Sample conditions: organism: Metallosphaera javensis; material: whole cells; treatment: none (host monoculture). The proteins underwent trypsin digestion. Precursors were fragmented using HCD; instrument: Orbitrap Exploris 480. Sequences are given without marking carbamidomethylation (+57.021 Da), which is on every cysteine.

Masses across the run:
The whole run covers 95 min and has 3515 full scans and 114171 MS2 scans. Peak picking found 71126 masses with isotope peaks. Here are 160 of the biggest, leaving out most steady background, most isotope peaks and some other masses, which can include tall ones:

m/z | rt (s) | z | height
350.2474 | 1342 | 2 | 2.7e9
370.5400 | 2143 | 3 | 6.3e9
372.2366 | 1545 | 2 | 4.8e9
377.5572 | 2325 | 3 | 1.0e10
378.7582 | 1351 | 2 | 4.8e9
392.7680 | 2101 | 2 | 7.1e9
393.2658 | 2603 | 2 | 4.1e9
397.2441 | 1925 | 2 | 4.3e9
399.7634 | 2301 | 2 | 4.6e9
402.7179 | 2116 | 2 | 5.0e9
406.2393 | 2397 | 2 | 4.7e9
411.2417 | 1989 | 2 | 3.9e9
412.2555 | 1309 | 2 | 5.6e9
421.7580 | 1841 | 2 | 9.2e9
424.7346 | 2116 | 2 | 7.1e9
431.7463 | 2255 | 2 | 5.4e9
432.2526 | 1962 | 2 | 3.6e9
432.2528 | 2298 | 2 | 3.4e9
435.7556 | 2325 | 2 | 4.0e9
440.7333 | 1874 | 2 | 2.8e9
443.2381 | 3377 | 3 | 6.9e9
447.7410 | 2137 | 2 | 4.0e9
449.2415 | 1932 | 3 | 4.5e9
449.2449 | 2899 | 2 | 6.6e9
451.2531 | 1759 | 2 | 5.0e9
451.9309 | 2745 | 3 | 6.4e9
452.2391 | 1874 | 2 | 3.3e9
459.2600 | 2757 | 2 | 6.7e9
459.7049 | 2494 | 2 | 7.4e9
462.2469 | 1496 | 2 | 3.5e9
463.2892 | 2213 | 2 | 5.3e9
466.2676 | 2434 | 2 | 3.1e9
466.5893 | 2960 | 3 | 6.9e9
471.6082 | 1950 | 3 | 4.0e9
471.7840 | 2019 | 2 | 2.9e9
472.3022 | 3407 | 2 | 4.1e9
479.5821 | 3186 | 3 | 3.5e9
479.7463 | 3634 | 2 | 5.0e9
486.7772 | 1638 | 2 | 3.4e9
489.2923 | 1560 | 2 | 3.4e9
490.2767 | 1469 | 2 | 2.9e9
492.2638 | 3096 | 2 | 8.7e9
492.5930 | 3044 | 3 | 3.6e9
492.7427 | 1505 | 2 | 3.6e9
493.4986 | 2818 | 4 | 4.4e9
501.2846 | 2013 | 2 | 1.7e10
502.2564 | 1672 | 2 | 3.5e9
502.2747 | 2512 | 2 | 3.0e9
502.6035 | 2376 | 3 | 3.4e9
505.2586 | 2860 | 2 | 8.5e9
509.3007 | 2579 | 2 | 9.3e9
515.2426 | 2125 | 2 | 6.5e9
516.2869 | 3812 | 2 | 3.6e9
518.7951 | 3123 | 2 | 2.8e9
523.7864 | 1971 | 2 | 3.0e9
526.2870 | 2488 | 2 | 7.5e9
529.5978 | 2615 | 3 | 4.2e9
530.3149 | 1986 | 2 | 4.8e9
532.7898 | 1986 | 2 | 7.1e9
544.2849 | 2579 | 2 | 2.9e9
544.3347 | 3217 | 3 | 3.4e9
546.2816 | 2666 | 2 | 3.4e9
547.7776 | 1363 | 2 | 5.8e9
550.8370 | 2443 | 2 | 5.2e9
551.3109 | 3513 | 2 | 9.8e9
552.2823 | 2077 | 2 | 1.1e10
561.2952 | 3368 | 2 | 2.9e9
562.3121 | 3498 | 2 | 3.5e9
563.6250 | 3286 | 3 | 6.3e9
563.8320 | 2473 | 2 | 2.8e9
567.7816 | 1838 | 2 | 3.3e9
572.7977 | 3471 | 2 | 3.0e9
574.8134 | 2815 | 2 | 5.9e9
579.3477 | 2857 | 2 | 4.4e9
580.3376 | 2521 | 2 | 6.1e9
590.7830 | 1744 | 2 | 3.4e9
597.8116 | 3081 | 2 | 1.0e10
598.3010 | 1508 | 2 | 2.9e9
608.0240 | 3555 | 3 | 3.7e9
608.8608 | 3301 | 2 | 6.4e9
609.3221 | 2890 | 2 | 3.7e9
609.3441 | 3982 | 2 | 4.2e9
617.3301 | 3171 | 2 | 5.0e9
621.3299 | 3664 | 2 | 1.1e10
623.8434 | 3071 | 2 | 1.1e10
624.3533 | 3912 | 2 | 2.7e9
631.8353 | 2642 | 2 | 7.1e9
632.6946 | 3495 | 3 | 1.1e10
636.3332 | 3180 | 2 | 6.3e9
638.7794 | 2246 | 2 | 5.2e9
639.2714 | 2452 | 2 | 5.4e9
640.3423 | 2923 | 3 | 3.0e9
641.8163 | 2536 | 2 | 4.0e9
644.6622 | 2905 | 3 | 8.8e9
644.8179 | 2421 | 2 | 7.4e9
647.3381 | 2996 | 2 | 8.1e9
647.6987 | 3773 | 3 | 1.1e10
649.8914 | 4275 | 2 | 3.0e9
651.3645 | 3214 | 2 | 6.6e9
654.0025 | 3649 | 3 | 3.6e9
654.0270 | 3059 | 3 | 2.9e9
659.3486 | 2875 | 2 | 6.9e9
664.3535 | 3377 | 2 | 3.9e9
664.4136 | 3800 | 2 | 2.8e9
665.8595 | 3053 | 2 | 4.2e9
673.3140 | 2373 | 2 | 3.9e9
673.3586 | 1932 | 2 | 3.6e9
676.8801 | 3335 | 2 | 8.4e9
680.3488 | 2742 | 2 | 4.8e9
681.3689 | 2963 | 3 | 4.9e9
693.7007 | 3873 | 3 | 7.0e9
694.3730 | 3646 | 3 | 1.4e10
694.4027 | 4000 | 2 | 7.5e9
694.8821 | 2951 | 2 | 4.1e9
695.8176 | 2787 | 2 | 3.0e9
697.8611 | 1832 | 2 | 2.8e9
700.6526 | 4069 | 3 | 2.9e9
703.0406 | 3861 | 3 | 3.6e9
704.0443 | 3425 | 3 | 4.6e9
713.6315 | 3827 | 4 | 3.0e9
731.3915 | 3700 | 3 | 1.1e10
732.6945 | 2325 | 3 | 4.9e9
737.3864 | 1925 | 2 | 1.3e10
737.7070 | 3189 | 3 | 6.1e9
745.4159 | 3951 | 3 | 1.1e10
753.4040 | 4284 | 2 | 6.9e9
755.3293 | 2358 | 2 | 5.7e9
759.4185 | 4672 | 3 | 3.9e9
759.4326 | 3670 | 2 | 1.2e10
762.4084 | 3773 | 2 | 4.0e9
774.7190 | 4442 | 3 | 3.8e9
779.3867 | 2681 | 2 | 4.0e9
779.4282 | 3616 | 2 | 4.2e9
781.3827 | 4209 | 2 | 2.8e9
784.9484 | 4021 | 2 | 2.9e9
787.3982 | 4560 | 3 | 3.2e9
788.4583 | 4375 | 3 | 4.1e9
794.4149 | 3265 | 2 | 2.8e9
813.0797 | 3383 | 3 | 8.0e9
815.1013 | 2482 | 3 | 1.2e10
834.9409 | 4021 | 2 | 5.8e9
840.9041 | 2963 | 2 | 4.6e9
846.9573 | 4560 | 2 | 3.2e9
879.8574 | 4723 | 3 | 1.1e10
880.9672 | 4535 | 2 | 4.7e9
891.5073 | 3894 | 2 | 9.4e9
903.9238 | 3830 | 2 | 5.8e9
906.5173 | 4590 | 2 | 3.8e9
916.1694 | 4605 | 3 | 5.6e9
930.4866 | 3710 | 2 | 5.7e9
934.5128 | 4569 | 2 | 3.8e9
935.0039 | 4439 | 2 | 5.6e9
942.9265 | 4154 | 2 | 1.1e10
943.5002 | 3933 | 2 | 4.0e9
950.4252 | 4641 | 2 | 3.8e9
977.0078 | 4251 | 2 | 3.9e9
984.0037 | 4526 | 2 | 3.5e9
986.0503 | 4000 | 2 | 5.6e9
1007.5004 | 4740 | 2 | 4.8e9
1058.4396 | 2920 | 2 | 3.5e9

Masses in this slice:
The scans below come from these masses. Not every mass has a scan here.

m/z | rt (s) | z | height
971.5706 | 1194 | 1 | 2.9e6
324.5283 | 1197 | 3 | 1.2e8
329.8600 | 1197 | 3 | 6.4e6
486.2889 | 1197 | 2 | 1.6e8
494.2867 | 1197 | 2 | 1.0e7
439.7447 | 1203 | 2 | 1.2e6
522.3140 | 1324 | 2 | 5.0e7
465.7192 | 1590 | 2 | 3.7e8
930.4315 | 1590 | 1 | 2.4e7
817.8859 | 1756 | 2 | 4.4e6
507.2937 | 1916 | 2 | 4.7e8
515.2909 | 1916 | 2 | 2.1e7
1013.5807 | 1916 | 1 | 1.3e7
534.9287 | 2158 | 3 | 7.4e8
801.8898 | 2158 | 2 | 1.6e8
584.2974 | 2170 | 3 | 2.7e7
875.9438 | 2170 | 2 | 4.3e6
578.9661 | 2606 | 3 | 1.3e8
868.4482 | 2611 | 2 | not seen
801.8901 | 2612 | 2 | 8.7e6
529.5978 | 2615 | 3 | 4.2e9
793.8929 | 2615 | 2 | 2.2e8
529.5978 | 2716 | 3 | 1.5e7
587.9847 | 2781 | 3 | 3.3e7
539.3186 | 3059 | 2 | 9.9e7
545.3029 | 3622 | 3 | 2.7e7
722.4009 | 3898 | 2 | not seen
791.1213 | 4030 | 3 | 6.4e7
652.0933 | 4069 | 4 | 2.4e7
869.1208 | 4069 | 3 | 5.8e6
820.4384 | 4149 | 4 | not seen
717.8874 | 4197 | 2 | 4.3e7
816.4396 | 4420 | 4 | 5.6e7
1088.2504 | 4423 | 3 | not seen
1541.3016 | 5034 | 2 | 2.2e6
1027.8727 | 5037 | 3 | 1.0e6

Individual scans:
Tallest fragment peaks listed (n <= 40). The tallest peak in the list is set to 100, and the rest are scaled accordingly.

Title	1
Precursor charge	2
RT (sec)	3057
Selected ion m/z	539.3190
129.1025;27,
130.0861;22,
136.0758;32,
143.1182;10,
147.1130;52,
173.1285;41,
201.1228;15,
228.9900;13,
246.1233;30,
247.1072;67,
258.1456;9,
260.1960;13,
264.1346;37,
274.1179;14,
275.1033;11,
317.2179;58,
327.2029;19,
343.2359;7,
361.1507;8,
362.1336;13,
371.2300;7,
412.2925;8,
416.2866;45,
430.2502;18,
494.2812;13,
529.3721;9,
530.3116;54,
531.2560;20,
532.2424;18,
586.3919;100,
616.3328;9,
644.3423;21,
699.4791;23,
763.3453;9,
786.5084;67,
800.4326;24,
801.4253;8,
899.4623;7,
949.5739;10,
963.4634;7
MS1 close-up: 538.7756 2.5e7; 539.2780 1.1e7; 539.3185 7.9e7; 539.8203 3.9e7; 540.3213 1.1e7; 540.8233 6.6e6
Interpretation: QYSLGIVGIK - firm
Interpreted peaks: y1 at 147.1130 | y2 at 260.1960 | y3 at 317.2179 | y4 at 416.2866 | y5 at 529.3721 | y6 at 586.3919 | y7 at 699.4791 | y8 at 786.5084 | y9 at 949.5739 | y1-18 at 129.1025 | y1-17 at 130.0861 | b2-18 at 274.1179 | b2-17 at 275.1033 | b3-18 at 361.1507 | b3-17 at 362.1336 | b5-18 at 531.2560 | b5-17 at 532.2424 | b6-18 at 644.3423 | b8-18 at 800.4326 | a2 at 264.1346 | p-18^2 at 530.3116 | int SL-28 at 173.1285 | int SL at 201.1228 | int SLG at 258.1456 | int GIVG at 327.2029 | int SLGI at 371.2300 | Y immonium at 136.0758

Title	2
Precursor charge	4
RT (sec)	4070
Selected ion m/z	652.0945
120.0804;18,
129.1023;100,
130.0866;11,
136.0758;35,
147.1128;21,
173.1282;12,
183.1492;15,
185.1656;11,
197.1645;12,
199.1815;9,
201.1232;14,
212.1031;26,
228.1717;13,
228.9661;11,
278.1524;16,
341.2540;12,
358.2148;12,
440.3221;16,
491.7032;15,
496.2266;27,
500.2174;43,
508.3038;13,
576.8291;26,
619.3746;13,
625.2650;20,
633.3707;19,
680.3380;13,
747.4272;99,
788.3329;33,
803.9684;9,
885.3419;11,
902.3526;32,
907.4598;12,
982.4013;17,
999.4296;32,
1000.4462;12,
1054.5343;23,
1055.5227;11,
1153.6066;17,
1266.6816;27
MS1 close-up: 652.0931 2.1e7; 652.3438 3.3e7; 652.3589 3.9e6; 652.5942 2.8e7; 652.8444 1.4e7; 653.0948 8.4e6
Interpretation: KVIVFNLSGHGLLDLPNYESMMK - firm
Interpreted peaks: y1 at 147.1128 | y2 at 278.1524 | y4 at 496.2266 | y5 at 625.2650 | y6 at 788.3329 | y8 at 999.4296 | y8^2 at 500.2174 | b2 at 228.1717 | b3 at 341.2540 | b4 at 440.3221 | b11^2 at 576.8291 | b12^2 at 633.3707 | b14^2 at 747.4272 | b15^2 at 803.9684 | y1-18 at 129.1023 | y1-17 at 130.0866 | y7-17 at 885.3419 | y8-17 at 982.4013 | y8-17^2 at 491.7032 | int LS-28 at 173.1282 | int LS at 201.1232 | int PN at 212.1031 | F immonium at 120.0804 | Y immonium at 136.0758

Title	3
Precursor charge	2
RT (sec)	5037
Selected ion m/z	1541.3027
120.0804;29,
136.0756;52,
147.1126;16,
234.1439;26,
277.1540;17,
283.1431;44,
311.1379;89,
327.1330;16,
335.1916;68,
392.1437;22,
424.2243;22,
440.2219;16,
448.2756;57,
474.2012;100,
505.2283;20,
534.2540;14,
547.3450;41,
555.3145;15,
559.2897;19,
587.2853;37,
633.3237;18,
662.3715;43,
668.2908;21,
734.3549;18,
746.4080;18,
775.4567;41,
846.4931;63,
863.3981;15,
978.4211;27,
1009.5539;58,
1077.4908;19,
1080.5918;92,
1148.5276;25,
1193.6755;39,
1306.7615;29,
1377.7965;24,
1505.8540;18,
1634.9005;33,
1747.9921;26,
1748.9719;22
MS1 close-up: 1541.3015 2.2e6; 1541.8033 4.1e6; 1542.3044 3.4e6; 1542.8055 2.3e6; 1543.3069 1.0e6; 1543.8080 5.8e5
Interpretation: FYYLFEDVAWLEQALIAYALDVITSK - firm
Interpreted peaks: y1 at 147.1126 | y2 at 234.1439 | y3 at 335.1916 | y4 at 448.2756 | y5 at 547.3450 | y6 at 662.3715 | y7 at 775.4567 | y8 at 846.4931 | y9 at 1009.5539 | y10 at 1080.5918 | y11 at 1193.6755 | y12 at 1306.7615 | y13 at 1377.7965 | y14 at 1505.8540 | y15 at 1634.9005 | y16 at 1747.9921 | b2 at 311.1379 | b3 at 474.2012 | b4 at 587.2853 | b5 at 734.3549 | b6 at 863.3981 | b7 at 978.4211 | b8 at 1077.4908 | b9 at 1148.5276 | a2 at 283.1431 | a4 at 559.2897 | int YL at 277.1540 | int YY at 327.1330 | int FED at 392.1437 | int YLF at 424.2243 | int LFED at 505.2283 | F immonium at 120.0804 | Y immonium at 136.0756

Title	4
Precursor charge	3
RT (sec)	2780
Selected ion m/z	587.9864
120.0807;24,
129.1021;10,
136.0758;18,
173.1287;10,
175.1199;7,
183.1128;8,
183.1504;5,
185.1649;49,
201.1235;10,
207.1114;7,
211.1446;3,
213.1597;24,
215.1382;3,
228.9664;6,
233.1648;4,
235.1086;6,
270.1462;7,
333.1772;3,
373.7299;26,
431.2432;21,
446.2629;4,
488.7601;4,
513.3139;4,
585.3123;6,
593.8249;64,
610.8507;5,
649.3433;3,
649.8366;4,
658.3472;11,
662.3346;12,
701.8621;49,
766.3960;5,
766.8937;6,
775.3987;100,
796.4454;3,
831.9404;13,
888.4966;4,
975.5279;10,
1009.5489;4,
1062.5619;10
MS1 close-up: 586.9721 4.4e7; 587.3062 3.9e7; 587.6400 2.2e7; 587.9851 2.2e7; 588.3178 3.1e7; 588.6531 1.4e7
Interpretation: EVDPTPLAAASLGQVHR selected as M+1 - speculative; else SVSGLKVEWLITDEGK selected as M+1 - speculative
Interpreted peaks, taking the likeliest candidate: y1 at 175.1199 | y7 at 796.4454 | y10 at 1009.5489 | a2 at 201.1235

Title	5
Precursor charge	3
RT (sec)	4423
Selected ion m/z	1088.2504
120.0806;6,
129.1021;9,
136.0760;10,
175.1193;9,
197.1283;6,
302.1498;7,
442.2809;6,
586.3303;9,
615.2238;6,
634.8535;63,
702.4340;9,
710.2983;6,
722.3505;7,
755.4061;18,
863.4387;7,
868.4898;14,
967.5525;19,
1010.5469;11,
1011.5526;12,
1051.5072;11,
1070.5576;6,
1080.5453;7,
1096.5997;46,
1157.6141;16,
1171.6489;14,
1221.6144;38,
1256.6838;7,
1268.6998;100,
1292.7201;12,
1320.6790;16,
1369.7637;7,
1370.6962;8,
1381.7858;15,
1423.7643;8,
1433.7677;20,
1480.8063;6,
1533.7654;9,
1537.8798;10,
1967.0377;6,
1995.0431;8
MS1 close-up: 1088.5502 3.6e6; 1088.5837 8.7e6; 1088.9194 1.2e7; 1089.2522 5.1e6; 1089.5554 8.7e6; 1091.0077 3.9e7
Interpretation: REEIAGVIVEPVMGNMGVIPPEKDFLPGLR - good
Interpreted peaks: y1 at 175.1193 | y4 at 442.2809 | y6 at 702.4340 | y10 at 1171.6489 | y10^2 at 586.3303 | y11 at 1268.6998 | y11^2 at 634.8535 | y12 at 1381.7858 | y14 at 1537.8798 | b7 at 755.4061 | b8 at 868.4898 | b9 at 967.5525 | b10 at 1096.5997 | b12 at 1292.7201 | b13 at 1423.7643 | b16^2 at 863.4387 | b19 at 1995.0431 | a19 at 1967.0377 | int PV at 197.1283 | F immonium at 120.0806

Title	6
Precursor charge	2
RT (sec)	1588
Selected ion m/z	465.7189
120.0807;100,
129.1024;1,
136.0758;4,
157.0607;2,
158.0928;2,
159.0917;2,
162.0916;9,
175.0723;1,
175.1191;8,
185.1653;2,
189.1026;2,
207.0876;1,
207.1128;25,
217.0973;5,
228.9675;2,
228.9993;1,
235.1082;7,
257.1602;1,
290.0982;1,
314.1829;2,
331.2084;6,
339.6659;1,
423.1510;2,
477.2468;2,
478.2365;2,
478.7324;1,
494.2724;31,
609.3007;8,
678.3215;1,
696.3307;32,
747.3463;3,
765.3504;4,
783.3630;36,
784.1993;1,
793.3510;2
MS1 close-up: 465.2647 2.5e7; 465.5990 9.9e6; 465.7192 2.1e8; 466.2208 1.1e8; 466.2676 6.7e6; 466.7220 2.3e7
Interpretation: FSSDYGVR - firm
Interpreted peaks: y1 at 175.1191 | y3 at 331.2084 | y4 at 494.2724 | y5 at 609.3007 | y6 at 696.3307 | y7 at 783.3630 | b2 at 235.1082 | y1-17 at 158.0928 | y2-17 at 257.1602 | y3-17 at 314.1829 | y4-17 at 477.2468 | y6-18 at 678.3215 | y6-18^2 at 339.6659 | y7-18 at 765.3504 | b2-18 at 217.0973 | a2 at 207.1128 | int SS-18 at 157.0607 | int SS at 175.0723 | int SSD at 290.0982 | int SDYG at 423.1510 | F immonium at 120.0807 | Y immonium at 136.0758

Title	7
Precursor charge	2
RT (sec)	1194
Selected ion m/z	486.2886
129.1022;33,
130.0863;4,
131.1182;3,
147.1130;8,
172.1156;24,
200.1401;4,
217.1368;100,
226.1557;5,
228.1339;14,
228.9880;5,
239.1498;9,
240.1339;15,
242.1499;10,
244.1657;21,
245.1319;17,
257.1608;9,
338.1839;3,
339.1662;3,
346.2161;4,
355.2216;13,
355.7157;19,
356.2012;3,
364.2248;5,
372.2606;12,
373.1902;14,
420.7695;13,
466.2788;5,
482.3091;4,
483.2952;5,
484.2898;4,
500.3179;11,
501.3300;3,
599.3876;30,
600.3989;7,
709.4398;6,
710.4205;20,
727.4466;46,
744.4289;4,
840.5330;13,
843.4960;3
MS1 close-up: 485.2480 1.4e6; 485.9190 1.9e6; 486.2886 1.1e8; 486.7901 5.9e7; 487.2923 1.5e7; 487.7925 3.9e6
Interpretation: MLQVQKPK - firm
Interpreted peaks: y1 at 147.1130 | y2 at 244.1657 | y3 at 372.2606 | y4 at 500.3179 | y5 at 599.3876 | y6 at 727.4466 | y6^2 at 364.2248 | y7 at 840.5330 | y7^2 at 420.7695 | b2 at 245.1319 | b3 at 373.1902 | y1-18 at 129.1022 | y1-17 at 130.0863 | y2-18 at 226.1557 | y4-18 at 482.3091 | y4-17 at 483.2952 | y4-17^2 at 242.1499 | y6-17 at 710.4205 | y6-17^2 at 355.7157 | a2 at 217.1368 | int QV-28 at 200.1401 | int QV at 228.1339 | int QK at 257.1608 | int QVQK at 484.2898

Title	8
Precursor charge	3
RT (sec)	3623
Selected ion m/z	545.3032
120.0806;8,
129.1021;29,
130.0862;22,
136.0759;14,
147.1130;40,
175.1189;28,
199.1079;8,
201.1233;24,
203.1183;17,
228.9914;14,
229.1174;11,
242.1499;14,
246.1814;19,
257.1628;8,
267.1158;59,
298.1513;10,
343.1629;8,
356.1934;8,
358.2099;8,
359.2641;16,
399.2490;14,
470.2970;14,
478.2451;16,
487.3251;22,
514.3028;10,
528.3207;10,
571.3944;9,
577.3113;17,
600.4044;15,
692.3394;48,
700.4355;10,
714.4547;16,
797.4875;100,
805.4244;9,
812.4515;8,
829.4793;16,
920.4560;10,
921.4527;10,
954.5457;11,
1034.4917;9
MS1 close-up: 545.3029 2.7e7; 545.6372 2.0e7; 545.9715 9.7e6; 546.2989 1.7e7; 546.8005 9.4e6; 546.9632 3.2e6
Interpretation: KWYVDLDNIQIVK - firm
Interpreted peaks: y1 at 147.1130 | y2 at 246.1814 | y3 at 359.2641 | y4 at 487.3251 | y5 at 600.4044 | y6 at 714.4547 | y7 at 829.4793 | b3 at 478.2451 | b4 at 577.3113 | b5 at 692.3394 | b6 at 805.4244 | b7 at 920.4560 | b8 at 1034.4917 | y1-18 at 129.1021 | y1-17 at 130.0862 | y4-17 at 470.2970 | y7-17 at 812.4515 | b2-17 at 298.1513 | int DL-28 at 201.1233 | int DL at 229.1174 | int IQ at 242.1499 | int LDN at 343.1629 | int NIQ at 356.1934 | Y immonium at 136.0759 | b7 M+1 at 921.4527

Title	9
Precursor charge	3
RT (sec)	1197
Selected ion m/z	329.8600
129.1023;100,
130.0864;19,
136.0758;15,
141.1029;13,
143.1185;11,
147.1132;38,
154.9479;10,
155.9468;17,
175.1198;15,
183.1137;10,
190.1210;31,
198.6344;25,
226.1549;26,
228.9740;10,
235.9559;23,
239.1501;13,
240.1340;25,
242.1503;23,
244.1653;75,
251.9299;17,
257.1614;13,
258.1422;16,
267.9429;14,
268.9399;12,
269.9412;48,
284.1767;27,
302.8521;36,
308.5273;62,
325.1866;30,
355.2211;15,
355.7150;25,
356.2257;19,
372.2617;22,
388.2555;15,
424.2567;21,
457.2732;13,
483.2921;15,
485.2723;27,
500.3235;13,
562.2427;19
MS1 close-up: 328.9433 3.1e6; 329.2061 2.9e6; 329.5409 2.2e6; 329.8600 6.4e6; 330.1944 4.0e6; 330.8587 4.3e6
Against scan 7, the neutral mass is about 16.00 Da heavier. The peaks in common include that scan's y1, y2, y3 and y4.
Interpretation: M(ox)LQVQKPK - firm
Interpreted peaks: y1 at 147.1132 | y2 at 244.1653 | y3 at 372.2617 | y4 at 500.3235 | y1-18 at 129.1023 | y1-17 at 130.0864 | y2-18 at 226.1549 | y4-17 at 483.2921 | y4-17^2 at 242.1503 | y6-17^2 at 355.7150 | b3-64 at 325.1866 | b4-64 at 424.2567 | p-64^3 at 308.5273

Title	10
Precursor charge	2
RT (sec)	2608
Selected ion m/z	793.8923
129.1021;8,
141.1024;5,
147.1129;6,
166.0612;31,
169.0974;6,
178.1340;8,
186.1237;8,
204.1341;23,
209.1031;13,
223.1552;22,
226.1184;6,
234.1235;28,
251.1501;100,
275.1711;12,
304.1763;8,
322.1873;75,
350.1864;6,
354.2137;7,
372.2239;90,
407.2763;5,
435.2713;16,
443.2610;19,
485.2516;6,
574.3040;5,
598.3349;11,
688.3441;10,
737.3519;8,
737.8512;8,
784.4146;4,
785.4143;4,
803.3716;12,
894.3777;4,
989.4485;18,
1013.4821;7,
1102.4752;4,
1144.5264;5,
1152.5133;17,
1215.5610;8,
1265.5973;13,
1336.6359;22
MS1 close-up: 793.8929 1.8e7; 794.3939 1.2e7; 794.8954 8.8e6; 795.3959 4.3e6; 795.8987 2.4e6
Interpretation: LHALYWDNMAPAGK - firm
Interpreted peaks: y1 at 147.1129 | y2 at 204.1341 | y3 at 275.1711 | y4 at 372.2239 | y5 at 443.2610 | y6 at 574.3040 | y7 at 688.3441 | y8 at 803.3716 | y9 at 989.4485 | y10 at 1152.5133 | y11 at 1265.5973 | y12 at 1336.6359 | y13^2 at 737.3519 | b2 at 251.1501 | b3 at 322.1873 | b4 at 435.2713 | b5 at 598.3349 | b6 at 784.4146 | b8 at 1013.4821 | b9 at 1144.5264 | b10 at 1215.5610 | y1-18 at 129.1021 | y2-18 at 186.1237 | y4-18 at 354.2137 | b3-18 at 304.1763 | a2 at 223.1552 | a4 at 407.2763 | int AP-28 at 141.1024 | int AP at 169.0974 | int HA at 209.1031 | int PAG at 226.1184 | int HALY at 485.2516 | y13^2 M+1 at 737.8512

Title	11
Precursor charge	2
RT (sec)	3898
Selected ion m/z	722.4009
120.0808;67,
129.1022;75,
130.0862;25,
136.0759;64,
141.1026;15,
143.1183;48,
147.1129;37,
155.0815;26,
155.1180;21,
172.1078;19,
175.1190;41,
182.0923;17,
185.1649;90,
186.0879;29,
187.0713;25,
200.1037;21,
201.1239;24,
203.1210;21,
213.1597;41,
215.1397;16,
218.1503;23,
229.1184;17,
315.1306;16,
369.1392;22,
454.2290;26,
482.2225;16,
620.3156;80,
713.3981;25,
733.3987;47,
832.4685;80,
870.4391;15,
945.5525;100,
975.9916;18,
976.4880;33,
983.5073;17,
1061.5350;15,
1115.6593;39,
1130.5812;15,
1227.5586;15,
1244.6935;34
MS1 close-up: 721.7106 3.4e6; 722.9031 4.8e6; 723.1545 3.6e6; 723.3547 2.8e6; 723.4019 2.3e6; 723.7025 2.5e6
Interpretation: QAEGIIVLPGFGSR - firm
Interpreted peaks: y1 at 175.1190 | y6 at 620.3156 | y7 at 733.3987 | y8 at 832.4685 | y9 at 945.5525 | y11 at 1115.6593 | y12 at 1244.6935 | b2 at 200.1037 | b2-18 at 182.0923 | b4-17 at 369.1392 | b5-17 at 482.2225 | a2 at 172.1078 | p-18^2 at 713.3981 | int PG at 155.0815 | int IV-28 at 185.1649 | int EG at 187.0713 | int IV at 213.1597 | F immonium at 120.0808

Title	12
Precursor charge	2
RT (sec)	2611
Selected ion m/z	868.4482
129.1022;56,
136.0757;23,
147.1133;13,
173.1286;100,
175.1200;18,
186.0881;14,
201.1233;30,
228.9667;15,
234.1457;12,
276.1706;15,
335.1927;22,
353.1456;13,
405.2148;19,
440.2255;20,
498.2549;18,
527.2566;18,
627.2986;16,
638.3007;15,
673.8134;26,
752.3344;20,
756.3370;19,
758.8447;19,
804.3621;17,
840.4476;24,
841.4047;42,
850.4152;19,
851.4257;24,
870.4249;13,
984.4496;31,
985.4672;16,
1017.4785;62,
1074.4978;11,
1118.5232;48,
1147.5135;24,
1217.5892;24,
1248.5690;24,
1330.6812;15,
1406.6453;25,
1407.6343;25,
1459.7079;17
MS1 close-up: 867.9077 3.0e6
Interpretation: FKELVTPNLGGMGSER selected as M+1 - good
Interpreted peaks: y1 at 175.1200 | y10 at 1017.4785 | y11 at 1118.5232 | y12 at 1217.5892 | y13 at 1330.6812 | y14 at 1459.7079 | b2 at 276.1706 | b3 at 405.2148

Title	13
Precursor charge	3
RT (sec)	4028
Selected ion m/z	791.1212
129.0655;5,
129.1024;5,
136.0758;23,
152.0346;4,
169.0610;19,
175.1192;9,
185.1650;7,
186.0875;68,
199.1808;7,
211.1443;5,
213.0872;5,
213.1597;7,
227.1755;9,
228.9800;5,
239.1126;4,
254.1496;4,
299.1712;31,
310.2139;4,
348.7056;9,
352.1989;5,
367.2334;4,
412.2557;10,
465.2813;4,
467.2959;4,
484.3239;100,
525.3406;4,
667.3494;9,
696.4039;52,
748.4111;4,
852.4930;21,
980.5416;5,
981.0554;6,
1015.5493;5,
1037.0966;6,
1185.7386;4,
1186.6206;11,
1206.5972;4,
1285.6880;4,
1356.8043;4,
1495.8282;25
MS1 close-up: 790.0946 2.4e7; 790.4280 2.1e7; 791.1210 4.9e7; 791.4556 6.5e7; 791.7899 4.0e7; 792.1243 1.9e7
Interpretation: GQILIITHPLVGNYGVPN(deam)PIVR - firm
Interpreted peaks: y1 at 175.1192 | y4 at 484.3239 | y6 at 696.4039 | y6^2 at 348.7056 | y8 at 852.4930 | y9 at 1015.5493 | y11 at 1186.6206 | y12 at 1285.6880 | y14 at 1495.8282 | y14^2 at 748.4111 | y19^2 at 1037.0966 | b2 at 186.0875 | b3 at 299.1712 | b4 at 412.2557 | b5 at 525.3406 | b11 at 1185.7386 | b13 at 1356.8043 | y4-17 at 467.2959 | b2-17 at 169.0610 | int LV-28 at 185.1650 | int IL-28 at 199.1808 | int PL at 211.1443 | int PN(deam) at 213.0872 | int LV at 213.1597 | int IL at 227.1755 | int TH at 239.1126 | int GVP at 254.1496 | int PLV at 310.2139 | int ITH at 352.1989 | int PLVG at 367.2334 | int IITH at 465.2813 | Y immonium at 136.0758

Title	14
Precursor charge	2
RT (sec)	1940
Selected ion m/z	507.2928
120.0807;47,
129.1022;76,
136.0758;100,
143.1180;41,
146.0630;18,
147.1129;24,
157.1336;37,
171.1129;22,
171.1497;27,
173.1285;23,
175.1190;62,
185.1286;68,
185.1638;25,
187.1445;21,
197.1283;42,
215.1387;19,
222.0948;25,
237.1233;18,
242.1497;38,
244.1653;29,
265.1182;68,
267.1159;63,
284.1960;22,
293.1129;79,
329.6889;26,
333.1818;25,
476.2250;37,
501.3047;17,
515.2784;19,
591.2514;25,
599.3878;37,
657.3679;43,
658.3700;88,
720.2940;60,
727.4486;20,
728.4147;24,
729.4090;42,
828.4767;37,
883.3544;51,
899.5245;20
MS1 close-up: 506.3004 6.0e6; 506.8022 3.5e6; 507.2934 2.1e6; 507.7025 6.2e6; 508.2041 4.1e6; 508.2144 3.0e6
Compared with scan 7, this peptide measures about 42.01 Da heavier. The peaks in common include that scan's y1, y2, y5 and y6.
Interpretation: (ac)-MLQVQKPK - good
Interpreted peaks: y1 at 147.1129 | y2 at 244.1653 | y5 at 599.3878 | y6 at 727.4486 | y1-18 at 129.1022 | y4-17^2 at 242.1497 | a1 at 146.0630

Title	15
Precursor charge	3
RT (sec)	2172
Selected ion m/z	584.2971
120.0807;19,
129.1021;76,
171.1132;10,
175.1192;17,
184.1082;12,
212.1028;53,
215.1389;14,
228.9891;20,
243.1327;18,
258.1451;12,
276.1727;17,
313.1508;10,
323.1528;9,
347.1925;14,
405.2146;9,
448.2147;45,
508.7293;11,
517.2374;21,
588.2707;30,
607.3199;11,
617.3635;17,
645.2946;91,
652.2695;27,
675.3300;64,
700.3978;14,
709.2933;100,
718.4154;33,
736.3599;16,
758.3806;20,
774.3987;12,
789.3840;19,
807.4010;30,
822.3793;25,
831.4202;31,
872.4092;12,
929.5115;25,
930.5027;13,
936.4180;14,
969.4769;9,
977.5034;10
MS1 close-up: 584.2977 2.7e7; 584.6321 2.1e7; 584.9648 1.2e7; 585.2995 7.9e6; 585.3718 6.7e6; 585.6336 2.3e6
Interpretation: FKELVTPNLGGM(ox)GSER - firm
Interpreted peaks: y1 at 175.1192 | y4 at 448.2147 | y6 at 652.2695 | y7 at 709.2933 | y8 at 822.3793 | y9 at 936.4180 | y10^2 at 517.2374 | b2 at 276.1727 | b3 at 405.2146 | b5 at 617.3635 | b6 at 718.4154 | b8 at 929.5115 | y6-64 at 588.2707 | y7-64 at 645.2946 | y8-64 at 758.3806 | y10-64 at 969.4769 | y10-17^2 at 508.7293 | b6-18 at 700.3978 | int TPN at 313.1508 | F immonium at 120.0807

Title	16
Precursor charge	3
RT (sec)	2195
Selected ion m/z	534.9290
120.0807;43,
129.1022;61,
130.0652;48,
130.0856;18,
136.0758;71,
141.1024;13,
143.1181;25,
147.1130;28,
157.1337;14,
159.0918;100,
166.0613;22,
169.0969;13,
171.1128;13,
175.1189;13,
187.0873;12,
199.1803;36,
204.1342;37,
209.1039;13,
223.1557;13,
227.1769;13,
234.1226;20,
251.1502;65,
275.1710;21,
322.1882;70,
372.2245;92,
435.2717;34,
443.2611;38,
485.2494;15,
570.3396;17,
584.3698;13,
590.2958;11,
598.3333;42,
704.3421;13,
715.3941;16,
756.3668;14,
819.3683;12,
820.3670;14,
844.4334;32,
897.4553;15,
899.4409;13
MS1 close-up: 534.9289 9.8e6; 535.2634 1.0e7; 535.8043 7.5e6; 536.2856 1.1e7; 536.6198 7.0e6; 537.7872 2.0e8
Relative to scan 10, the neutral mass is about 16.00 Da heavier. The peaks in common include that scan's b3, b4, b5, y1, y2, y3, y4 and y5. Shifted by that mass: that scan's y6 to 590.2958, y7 to 704.3421, y8 to 819.3683.
Interpretation: LHALYWDNM(ox)APAGK - firm
Interpreted peaks: y1 at 147.1130 | y2 at 204.1342 | y3 at 275.1710 | y4 at 372.2245 | y5 at 443.2611 | y6 at 590.2958 | y7 at 704.3421 | y8 at 819.3683 | b2 at 251.1502 | b3 at 322.1882 | b4 at 435.2717 | b5 at 598.3333 | b7 at 899.4409 | y1-18 at 129.1022 | y1-17 at 130.0856 | a2 at 223.1557 | a5 at 570.3396 | int AP-28 at 141.1024 | int AP at 169.0969 | int HA at 209.1039 | int HALY at 485.2494 | Y immonium at 136.0758 | W immonium at 159.0918

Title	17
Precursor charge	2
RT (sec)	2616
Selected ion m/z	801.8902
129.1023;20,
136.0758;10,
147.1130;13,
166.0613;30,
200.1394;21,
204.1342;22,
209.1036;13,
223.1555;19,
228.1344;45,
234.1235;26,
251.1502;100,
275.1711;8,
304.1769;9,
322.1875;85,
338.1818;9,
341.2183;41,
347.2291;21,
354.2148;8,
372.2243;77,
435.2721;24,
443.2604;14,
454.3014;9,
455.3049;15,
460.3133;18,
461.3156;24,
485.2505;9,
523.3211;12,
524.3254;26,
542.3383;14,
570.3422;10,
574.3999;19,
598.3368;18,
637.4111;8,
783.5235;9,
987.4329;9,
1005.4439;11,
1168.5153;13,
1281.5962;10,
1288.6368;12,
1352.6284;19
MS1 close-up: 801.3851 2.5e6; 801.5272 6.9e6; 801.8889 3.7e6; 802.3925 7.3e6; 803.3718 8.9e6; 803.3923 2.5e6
The same neutral mass as scan 16, in a different charge state, but 7 min later. Shared peaks include scan 16's b3, b4, b5, y1, y2, y3, y4 and y5.
Interpretation: LHALYWDNM(ox)APAGK - firm
Interpreted peaks: y1 at 147.1130 | y2 at 204.1342 | y3 at 275.1711 | y4 at 372.2243 | y5 at 443.2604 | y9 at 1005.4439 | y10 at 1168.5153 | y11 at 1281.5962 | y12 at 1352.6284 | b2 at 251.1502 | b3 at 322.1875 | b4 at 435.2721 | b5 at 598.3368 | y1-18 at 129.1023 | y4-18 at 354.2148 | y9-18 at 987.4329 | y12-64 at 1288.6368 | b3-18 at 304.1769 | a2 at 223.1555 | a5 at 570.3422 | int HA at 209.1036 | int HALY at 485.2505 | Y immonium at 136.0758

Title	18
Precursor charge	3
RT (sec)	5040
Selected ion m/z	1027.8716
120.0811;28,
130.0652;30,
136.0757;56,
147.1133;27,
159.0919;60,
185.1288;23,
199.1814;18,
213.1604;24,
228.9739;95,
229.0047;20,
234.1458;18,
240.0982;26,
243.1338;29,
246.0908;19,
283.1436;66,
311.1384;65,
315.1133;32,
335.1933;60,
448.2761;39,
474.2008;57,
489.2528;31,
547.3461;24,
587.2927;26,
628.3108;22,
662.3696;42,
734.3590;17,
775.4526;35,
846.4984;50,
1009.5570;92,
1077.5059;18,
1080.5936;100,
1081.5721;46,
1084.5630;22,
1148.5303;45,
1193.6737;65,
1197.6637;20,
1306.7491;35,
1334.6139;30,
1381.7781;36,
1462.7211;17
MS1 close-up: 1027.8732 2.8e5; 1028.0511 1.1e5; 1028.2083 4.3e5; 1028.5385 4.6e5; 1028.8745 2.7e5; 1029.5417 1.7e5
The same neutral mass as scan 3, in a different charge state and at about the same time. Shared peaks include scan 3's y5, y6, y7, y8, y9, y10, y11 and y12.
Interpretation: FYYLFEDVAWLEQALIAYALDVITSK - firm
Interpreted peaks: y1 at 147.1133 | y2 at 234.1458 | y3 at 335.1933 | y4 at 448.2761 | y5 at 547.3461 | y6 at 662.3696 | y7 at 775.4526 | y8 at 846.4984 | y9 at 1009.5570 | y10 at 1080.5936 | y11 at 1193.6737 | y12 at 1306.7491 | b2 at 311.1384 | b3 at 474.2008 | b4 at 587.2927 | b5 at 734.3590 | b8 at 1077.5059 | b9 at 1148.5303 | b10 at 1334.6139 | y3-18^2 at 159.0919 | a2 at 283.1436 | int AL at 185.1288 | int VI at 213.1604 | int LE at 243.1338 | F immonium at 120.0811 | Y immonium at 136.0757

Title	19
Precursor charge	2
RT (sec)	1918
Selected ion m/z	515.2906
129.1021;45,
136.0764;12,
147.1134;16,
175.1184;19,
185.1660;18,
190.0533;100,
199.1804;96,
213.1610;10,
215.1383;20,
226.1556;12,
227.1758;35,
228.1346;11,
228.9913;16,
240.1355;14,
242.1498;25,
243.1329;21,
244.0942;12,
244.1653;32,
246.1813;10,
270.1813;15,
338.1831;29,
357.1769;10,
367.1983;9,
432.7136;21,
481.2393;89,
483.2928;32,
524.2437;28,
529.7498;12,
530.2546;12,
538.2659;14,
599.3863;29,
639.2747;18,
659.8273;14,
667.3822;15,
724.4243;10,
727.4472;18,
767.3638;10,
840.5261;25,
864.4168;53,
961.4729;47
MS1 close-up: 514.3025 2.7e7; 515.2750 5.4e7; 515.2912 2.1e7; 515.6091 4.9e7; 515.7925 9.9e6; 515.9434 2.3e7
Relative to scan 14, this peptide measures about 16.00 Da heavier. The peaks in common include that scan's y1, y2, y5 and y6.
Interpretation: (ac)-M(ox)LQVQKPK - firm
Interpreted peaks: y1 at 147.1134 | y2 at 244.1653 | y5 at 599.3863 | y6 at 727.4472 | y7 at 840.5261 | b1 at 190.0533 | b4 at 530.2546 | y1-18 at 129.1021 | y2-18 at 226.1556 | y4-17 at 483.2928 | y4-17^2 at 242.1498 | b3-64 at 367.1983
Another precursor seems to contribute: LLIENPPKDGEYR/3 at m/z 515.27, with y1 at 175.1184 | b2 at 227.1758 | y2 at 338.1831 | y4 at 524.2437 | y5 at 639.2747 | y6 at 767.3638 | y7 at 864.4168 | y8 at 961.4729

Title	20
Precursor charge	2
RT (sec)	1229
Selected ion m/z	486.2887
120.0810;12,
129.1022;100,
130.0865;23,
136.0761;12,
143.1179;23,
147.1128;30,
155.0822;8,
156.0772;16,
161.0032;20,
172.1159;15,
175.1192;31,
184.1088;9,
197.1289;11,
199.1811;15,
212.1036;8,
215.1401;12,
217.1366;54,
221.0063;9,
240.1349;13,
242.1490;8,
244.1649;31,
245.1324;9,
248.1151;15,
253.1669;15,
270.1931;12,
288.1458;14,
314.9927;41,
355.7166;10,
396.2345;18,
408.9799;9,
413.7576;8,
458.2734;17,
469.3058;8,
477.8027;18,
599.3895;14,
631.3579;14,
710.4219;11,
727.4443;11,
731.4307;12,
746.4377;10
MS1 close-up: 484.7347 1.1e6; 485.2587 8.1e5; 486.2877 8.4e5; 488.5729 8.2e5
Same precursor as scan 7. The peaks in common include that scan's b2, y1, y2, y5 and y6.
Interpretation: MLQVQKPK - firm
Interpreted peaks: y1 at 147.1128 | y2 at 244.1649 | y5 at 599.3895 | y6 at 727.4443 | b2 at 245.1324 | y1-18 at 129.1022 | y1-17 at 130.0865 | y4-17^2 at 242.1490 | y6-17 at 710.4219 | y6-17^2 at 355.7166 | a2 at 217.1366

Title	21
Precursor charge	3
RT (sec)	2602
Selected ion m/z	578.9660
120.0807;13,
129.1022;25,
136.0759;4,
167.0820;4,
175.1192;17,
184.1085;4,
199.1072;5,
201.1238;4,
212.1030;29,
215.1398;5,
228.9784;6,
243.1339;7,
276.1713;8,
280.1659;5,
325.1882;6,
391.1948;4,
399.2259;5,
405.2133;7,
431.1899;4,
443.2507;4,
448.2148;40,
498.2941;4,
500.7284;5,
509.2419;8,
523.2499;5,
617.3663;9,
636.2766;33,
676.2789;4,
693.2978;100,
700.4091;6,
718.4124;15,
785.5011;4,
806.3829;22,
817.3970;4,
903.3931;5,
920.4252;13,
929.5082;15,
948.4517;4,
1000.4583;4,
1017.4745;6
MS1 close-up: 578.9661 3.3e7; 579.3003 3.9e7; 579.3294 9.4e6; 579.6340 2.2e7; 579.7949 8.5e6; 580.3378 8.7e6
Relative to scan 15, this peptide measures about 15.99 Da lighter. Shared peaks include scan 15's b2, b3, b5, b6, b8, y1 and y4. Shifted by that mass, divided by the ion's charge: that scan's y6 to 636.2766, y7 to 693.2978, y8 to 806.3829, y9 to 920.4252, y10^2 to 509.2419.
Interpretation: FKELVTPNLGGMGSER - firm
Interpreted peaks: y1 at 175.1192 | y3 at 391.1948 | y4 at 448.2148 | y6 at 636.2766 | y7 at 693.2978 | y8 at 806.3829 | y9 at 920.4252 | y10 at 1017.4745 | y10^2 at 509.2419 | b2 at 276.1713 | b3 at 405.2133 | b5 at 617.3663 | b6 at 718.4124 | b8 at 929.5082 | y4-17 at 431.1899 | y9-17 at 903.3931 | y10-17 at 1000.4583 | y10-17^2 at 500.7284 | b6-18 at 700.4091 | int PN-28 at 184.1085 | int TP at 199.1072 | int VT at 201.1238 | int PN at 212.1030 | int EL-28 at 215.1398 | int EL at 243.1339 | int PNL at 325.1882 | int ELVT at 443.2507 | F immonium at 120.0807

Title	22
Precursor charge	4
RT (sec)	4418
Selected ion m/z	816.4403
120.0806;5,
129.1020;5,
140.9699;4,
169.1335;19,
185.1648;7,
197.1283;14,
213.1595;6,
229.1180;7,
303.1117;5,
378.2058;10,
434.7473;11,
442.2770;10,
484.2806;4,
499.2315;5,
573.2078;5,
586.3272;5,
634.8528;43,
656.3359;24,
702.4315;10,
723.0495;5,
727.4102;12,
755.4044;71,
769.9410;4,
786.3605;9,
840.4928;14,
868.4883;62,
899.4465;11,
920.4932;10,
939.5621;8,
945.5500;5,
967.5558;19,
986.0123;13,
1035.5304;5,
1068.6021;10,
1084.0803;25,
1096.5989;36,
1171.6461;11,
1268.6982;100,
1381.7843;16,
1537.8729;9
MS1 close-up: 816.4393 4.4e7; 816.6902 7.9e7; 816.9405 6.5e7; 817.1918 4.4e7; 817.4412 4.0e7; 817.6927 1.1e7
Same neutral mass as scan 5, at another charge and at about the same time. Shared peaks include scan 5's y4, y6, y10, y10^2, y11, y11^2, y12 and y14.
Interpretation: REEIAGVIVEPVMGNMGVIPPEKDFLPGLR - firm
Interpreted peaks: y4 at 442.2770 | y6 at 702.4315 | y8 at 945.5500 | y10 at 1171.6461 | y10^2 at 586.3272 | y11 at 1268.6982 | y11^2 at 634.8528 | y12 at 1381.7843 | y14 at 1537.8729 | y17^2 at 920.4932 | y18^2 at 986.0123 | y20^2 at 1084.0803 | y20^3 at 723.0495 | b6 at 656.3359 | b7 at 755.4044 | b7^2 at 378.2058 | b8 at 868.4883 | b8^2 at 434.7473 | b9 at 967.5558 | b9^2 at 484.2806 | b10 at 1096.5989 | a7 at 727.4102 | a8 at 840.4928 | a9 at 939.5621 | a10 at 1068.6021 | int PV-28 at 169.1335 | int VI-28 at 185.1648 | int PV at 197.1283 | int VI at 213.1595 | int VE at 229.1180 | int MGN at 303.1117 | int PVMGN at 499.2315 | F immonium at 120.0806

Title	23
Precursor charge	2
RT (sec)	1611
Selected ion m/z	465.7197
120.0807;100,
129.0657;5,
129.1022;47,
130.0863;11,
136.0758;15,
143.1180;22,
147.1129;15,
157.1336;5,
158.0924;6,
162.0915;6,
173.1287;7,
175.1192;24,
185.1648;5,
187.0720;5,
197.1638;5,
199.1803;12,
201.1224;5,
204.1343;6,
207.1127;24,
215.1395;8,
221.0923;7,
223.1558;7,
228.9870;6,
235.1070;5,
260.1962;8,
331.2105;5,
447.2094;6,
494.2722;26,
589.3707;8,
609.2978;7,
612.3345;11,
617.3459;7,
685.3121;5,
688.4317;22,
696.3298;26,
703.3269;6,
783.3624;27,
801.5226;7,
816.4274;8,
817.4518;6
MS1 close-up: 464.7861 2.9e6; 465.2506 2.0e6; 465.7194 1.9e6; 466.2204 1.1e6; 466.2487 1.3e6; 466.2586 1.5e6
Same precursor as scan 6 and at about the same time. Shared peaks include that scan's b2, y1, y3, y4, y5, y6 and y7.
Interpretation: FSSDYGVR - firm
Interpreted peaks: y1 at 175.1192 | y3 at 331.2105 | y4 at 494.2722 | y5 at 609.2978 | y6 at 696.3298 | y7 at 783.3624 | b2 at 235.1070 | y1-17 at 158.0924 | a2 at 207.1127 | int YG at 221.0923 | F immonium at 120.0807 | Y immonium at 136.0758

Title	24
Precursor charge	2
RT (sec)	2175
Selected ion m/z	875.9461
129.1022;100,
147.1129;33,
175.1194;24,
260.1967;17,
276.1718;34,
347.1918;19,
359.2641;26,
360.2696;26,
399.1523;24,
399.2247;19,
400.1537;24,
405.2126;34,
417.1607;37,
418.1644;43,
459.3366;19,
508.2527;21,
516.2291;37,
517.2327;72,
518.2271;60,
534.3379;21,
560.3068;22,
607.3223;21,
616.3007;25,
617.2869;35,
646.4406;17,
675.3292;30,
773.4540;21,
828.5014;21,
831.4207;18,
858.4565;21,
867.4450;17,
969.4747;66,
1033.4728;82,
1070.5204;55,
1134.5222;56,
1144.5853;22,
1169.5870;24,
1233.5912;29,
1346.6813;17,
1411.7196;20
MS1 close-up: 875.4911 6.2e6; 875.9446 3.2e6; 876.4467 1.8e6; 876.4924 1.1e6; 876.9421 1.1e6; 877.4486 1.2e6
Same neutral mass as scan 15, at another charge and at about the same time. The peaks in common include scan 15's b2, b3, y1 and y10^2.
Interpretation: FKELVTPNLGGM(ox)GSER - good
Interpreted peaks: y1 at 175.1194 | y10 at 1033.4728 | y10^2 at 517.2327 | y11 at 1134.5222 | y12 at 1233.5912 | y13 at 1346.6813 | b2 at 276.1718 | b3 at 405.2126 | y10-64 at 969.4747 | y11-64 at 1070.5204 | y12-64 at 1169.5870 | y14-64 at 1411.7196 | p-17^2 at 867.4450

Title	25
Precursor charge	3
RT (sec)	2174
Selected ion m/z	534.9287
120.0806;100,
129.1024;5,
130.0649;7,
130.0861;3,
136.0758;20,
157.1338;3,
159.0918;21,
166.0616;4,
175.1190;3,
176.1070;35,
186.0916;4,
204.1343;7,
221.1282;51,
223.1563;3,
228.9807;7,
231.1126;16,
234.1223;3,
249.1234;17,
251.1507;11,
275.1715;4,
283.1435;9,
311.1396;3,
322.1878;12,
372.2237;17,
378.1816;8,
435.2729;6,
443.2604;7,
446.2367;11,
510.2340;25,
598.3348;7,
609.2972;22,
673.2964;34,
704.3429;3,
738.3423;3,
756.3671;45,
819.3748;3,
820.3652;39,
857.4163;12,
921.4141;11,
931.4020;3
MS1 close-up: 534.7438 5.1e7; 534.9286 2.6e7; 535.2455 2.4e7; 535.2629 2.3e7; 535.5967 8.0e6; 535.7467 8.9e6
Same precursor as scan 16 and at about the same time. Recurring here: that scan's b4, b5, y2, y3, y4, y5, y7 and y8.
Interpretation: LHALYWDNM(ox)APAGK - firm
Interpreted peaks: y2 at 204.1343 | y3 at 275.1715 | y4 at 372.2237 | y5 at 443.2604 | y7 at 704.3429 | y8 at 819.3748 | b2 at 251.1507 | b3 at 322.1878 | b4 at 435.2729 | b5 at 598.3348 | y1-18 at 129.1024 | y1-17 at 130.0861 | a2 at 223.1563 | Y immonium at 136.0758 | W immonium at 159.0918

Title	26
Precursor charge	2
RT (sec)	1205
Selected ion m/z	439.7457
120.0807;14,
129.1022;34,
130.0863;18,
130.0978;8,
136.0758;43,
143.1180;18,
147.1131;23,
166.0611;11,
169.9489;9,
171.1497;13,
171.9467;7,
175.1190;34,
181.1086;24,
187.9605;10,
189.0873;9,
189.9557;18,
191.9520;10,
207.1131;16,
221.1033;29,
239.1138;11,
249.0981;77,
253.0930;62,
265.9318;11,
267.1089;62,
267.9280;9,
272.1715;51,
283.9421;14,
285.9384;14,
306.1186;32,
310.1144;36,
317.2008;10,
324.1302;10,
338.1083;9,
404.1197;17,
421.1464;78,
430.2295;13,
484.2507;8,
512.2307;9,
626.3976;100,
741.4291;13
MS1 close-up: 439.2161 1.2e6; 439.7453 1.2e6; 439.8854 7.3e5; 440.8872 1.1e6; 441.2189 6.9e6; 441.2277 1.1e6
Interpretation: HDPAVAIR - good
Interpreted peaks: y1 at 175.1190 | y6 at 626.3976 | y7 at 741.4291 | b2 at 253.0930

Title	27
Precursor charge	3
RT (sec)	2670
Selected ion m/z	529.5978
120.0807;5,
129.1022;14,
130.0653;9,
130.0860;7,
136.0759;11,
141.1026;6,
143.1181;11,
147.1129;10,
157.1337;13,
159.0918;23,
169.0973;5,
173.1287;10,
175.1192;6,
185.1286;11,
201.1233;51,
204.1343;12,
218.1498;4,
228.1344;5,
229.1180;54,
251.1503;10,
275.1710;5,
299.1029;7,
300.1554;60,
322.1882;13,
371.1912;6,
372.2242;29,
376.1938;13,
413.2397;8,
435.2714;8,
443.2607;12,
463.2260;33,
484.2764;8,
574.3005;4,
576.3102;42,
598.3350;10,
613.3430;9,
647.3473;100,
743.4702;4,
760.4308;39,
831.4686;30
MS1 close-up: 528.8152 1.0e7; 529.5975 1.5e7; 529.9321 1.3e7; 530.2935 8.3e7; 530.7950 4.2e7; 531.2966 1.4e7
The same neutral mass as scan 10, in a different charge state. Recurring here: that scan's b4, b5, y1, y2, y3, y4, y5 and y6.
Interpretation: LHALYWDNMAPAGK - firm
Interpreted peaks: y1 at 147.1129 | y2 at 204.1343 | y3 at 275.1710 | y4 at 372.2242 | y5 at 443.2607 | y6 at 574.3005 | b2 at 251.1503 | b3 at 322.1882 | b4 at 435.2714 | b5 at 598.3350 | y1-18 at 129.1022 | y1-17 at 130.0860 | Y immonium at 136.0759 | W immonium at 159.0918

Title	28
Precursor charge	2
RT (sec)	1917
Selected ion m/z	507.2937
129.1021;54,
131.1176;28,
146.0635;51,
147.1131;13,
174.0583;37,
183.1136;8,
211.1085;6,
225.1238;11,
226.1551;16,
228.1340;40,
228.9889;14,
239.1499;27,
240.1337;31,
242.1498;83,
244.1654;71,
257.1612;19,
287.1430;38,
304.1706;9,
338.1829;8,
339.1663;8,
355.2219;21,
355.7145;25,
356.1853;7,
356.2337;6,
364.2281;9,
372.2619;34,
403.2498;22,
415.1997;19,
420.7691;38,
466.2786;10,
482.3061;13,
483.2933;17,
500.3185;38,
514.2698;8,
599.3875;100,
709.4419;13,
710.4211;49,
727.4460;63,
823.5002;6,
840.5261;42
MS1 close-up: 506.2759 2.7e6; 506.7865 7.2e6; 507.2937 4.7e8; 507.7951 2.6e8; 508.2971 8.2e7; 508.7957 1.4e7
The same precursor as scan 14 and at about the same time. The peaks in common include scan 14's y1, y2, y5 and y6.
Interpretation: (ac)-MLQVQKPK - firm
Interpreted peaks: y1 at 147.1131 | y2 at 244.1654 | y3 at 372.2619 | y4 at 500.3185 | y5 at 599.3875 | y6 at 727.4460 | y6^2 at 364.2281 | y7 at 840.5261 | y7^2 at 420.7691 | b1 at 174.0583 | b2 at 287.1430 | b3 at 415.1997 | b4 at 514.2698 | y1-18 at 129.1021 | y2-18 at 226.1551 | y4-18 at 482.3061 | y4-17 at 483.2933 | y4-17^2 at 242.1498 | y6-17 at 710.4211 | y6-17^2 at 355.7145 | y7-17 at 823.5002 | a1 at 146.0635 | int QV at 228.1340 | int QK at 257.1612

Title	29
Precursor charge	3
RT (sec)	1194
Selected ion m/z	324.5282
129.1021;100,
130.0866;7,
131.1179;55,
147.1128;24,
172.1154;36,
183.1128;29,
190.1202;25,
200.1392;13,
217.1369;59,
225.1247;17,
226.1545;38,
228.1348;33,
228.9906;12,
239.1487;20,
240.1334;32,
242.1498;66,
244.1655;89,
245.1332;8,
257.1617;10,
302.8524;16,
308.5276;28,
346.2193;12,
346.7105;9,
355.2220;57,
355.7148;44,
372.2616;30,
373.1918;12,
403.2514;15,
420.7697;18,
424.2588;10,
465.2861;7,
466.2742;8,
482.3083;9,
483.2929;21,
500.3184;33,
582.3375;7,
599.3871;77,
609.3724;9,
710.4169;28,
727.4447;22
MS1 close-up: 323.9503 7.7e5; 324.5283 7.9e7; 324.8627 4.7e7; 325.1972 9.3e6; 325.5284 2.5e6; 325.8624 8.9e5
Same neutral mass as scan 20, at another charge. Shared peaks include scan 20's b2, y1, y2, y5 and y6.
Interpretation: MLQVQKPK - firm
Interpreted peaks: y1 at 147.1128 | y2 at 244.1655 | y3 at 372.2616 | y4 at 500.3184 | y5 at 599.3871 | y6 at 727.4447 | y7^2 at 420.7697 | b2 at 245.1332 | b3 at 373.1918 | y1-18 at 129.1021 | y1-17 at 130.0866 | y2-18 at 226.1545 | y4-18 at 482.3083 | y4-17 at 483.2929 | y4-17^2 at 242.1498 | y6-17 at 710.4169 | y6-17^2 at 355.7148 | a2 at 217.1369 | int QV-28 at 200.1392 | int QV at 228.1348 | int QK at 257.1617

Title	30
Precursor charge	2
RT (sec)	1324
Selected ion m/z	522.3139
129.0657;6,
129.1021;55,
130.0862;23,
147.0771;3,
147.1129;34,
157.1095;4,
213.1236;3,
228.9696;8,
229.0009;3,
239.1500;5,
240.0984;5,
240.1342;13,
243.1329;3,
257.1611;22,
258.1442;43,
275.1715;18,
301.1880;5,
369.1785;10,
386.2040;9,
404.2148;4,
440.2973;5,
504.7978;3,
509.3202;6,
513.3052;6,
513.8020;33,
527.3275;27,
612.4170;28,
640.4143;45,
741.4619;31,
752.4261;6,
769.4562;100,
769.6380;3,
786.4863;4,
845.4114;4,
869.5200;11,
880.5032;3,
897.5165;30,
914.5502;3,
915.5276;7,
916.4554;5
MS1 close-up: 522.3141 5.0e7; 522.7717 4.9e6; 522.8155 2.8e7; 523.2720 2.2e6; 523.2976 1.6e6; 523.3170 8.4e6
Interpretation: RLVASIEQK - firm
Interpreted peaks: y1 at 147.1129 | y2 at 275.1715 | y3 at 404.2148 | b4 at 440.2973 | b5 at 527.3275 | b6 at 640.4143 | b7 at 769.4562 | b8 at 897.5165 | y1-18 at 129.1021 | y1-17 at 130.0862 | y2-18 at 257.1611 | y2-17 at 258.1442 | y3-18 at 386.2040 | b5-18 at 509.3202 | b7-17 at 752.4261 | a6 at 612.4170 | a7 at 741.4619 | a8 at 869.5200 | p-18^2 at 513.3052 | p-17^2 at 513.8020 | int IE at 243.1329

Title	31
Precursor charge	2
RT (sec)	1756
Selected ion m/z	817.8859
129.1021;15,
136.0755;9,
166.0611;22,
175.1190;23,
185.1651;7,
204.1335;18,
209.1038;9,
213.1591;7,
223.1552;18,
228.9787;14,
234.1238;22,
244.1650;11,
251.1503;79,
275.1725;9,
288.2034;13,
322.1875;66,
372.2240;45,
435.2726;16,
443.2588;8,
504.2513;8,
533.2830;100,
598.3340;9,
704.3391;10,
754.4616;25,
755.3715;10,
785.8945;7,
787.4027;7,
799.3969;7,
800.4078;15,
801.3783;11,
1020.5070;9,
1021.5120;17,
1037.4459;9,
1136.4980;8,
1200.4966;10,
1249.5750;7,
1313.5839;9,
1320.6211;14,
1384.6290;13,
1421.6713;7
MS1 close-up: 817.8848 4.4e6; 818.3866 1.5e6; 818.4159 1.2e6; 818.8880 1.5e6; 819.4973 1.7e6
Relative to scan 17, the neutral mass is about 31.99 Da heavier. Recurring here: scan 17's b2, b3, b4, b5, y2, y3, y4 and y5. Moved by the same mass: that scan's y9 to 1037.4459, y10 to 1200.4966, y11 to 1313.5839, y12 to 1384.6290.
Interpretation: LHALYW(diox)DNM(ox)APAGK - good
Interpreted peaks: y2 at 204.1335 | y3 at 275.1725 | y4 at 372.2240 | y5 at 443.2588 | y7 at 704.3391 | y9 at 1037.4459 | y10 at 1200.4966 | y11 at 1313.5839 | y12 at 1384.6290 | b2 at 251.1503 | b3 at 322.1875 | b4 at 435.2726 | b5 at 598.3340 | y1-18 at 129.1021 | y8-64 at 755.3715 | y10-64 at 1136.4980 | y12-64 at 1320.6211 | a2 at 223.1552 | int HA at 209.1038 | Y immonium at 136.0755

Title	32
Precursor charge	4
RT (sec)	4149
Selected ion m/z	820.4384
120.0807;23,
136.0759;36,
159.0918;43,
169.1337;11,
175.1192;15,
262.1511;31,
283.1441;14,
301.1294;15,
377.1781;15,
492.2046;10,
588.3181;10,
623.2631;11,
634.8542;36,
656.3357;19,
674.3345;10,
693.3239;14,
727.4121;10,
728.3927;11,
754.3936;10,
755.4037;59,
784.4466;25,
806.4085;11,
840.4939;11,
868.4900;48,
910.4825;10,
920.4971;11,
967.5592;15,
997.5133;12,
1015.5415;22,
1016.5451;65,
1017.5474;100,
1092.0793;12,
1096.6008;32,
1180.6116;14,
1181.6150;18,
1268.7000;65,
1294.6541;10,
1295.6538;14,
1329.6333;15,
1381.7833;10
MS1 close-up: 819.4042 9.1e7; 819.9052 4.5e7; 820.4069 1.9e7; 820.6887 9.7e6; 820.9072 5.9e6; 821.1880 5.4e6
Relative to scan 22, this peptide measures about 15.99 Da heavier. Recurring here: scan 22's b7, b8, b9, b10, y11, y11^2, y12 and y17^2. Shifted by that mass, divided by the ion's charge: that scan's y20^2 to 1092.0793.
Interpretation: REEIAGVIVEPVM(ox)GNMGVIPPEKDFLPGLR - fair; else REEIAGVIVEPVMGNM(ox)GVIPPEKDFLPGLR - speculative
Interpreted peaks, taking the likeliest candidate: y1 at 175.1192 | y11 at 1268.7000 | y11^2 at 634.8542 | y12 at 1381.7833 | y17^2 at 920.4971 | y20^2 at 1092.0793 | b6 at 656.3357 | b7 at 755.4037 | b8 at 868.4900 | b9 at 967.5592 | b10 at 1096.6008 | b19-17^2 at 997.5133 | a7 at 727.4121 | a8 at 840.4939 | F immonium at 120.0807

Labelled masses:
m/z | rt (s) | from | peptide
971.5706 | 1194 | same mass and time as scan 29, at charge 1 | MLQVQKPK
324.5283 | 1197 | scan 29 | MLQVQKPK
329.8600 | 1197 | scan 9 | M(ox)LQVQKPK
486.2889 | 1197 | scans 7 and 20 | MLQVQKPK
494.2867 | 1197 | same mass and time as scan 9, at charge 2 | M(ox)LQVQKPK
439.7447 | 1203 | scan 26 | HDPAVAIR
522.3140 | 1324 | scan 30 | RLVASIEQK
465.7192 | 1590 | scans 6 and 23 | FSSDYGVR
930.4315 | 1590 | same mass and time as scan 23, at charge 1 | FSSDYGVR
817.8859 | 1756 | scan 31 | LHALYW(diox)DNM(ox)APAGK
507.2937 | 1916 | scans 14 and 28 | (ac)-MLQVQKPK
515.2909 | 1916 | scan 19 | (ac)-M(ox)LQVQKPK
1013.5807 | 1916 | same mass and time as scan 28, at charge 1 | (ac)-MLQVQKPK
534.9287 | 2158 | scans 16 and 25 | LHALYWDNM(ox)APAGK
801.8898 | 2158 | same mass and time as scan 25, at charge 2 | LHALYWDNM(ox)APAGK
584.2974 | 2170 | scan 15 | FKELVTPNLGGM(ox)GSER
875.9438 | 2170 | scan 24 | FKELVTPNLGGM(ox)GSER
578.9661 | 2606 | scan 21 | FKELVTPNLGGMGSER
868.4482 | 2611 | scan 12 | FKELVTPNLGGMGSER selected as M+1
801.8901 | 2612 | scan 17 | LHALYWDNM(ox)APAGK
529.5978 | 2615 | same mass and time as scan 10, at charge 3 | LHALYWDNMAPAGK
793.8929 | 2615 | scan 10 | LHALYWDNMAPAGK
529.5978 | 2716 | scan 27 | LHALYWDNMAPAGK
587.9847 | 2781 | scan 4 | EVDPTPLAAASLGQVHR selected as M+1 (only a guess)
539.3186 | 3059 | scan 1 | QYSLGIVGIK
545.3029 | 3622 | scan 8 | KWYVDLDNIQIVK
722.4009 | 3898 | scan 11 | QAEGIIVLPGFGSR
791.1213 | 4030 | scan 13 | GQILIITHPLVGNYGVPN(deam)PIVR
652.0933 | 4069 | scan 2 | KVIVFNLSGHGLLDLPNYESMMK
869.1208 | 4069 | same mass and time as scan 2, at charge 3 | KVIVFNLSGHGLLDLPNYESMMK
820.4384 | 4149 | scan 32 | REEIAGVIVEPVM(ox)GNMGVIPPEKDFLPGLR (site uncertain)
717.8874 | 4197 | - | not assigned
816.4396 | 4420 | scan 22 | REEIAGVIVEPVMGNMGVIPPEKDFLPGLR
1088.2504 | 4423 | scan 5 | REEIAGVIVEPVMGNMGVIPPEKDFLPGLR
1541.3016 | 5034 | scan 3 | FYYLFEDVAWLEQALIAYALDVITSK
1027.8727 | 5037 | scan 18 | FYYLFEDVAWLEQALIAYALDVITSK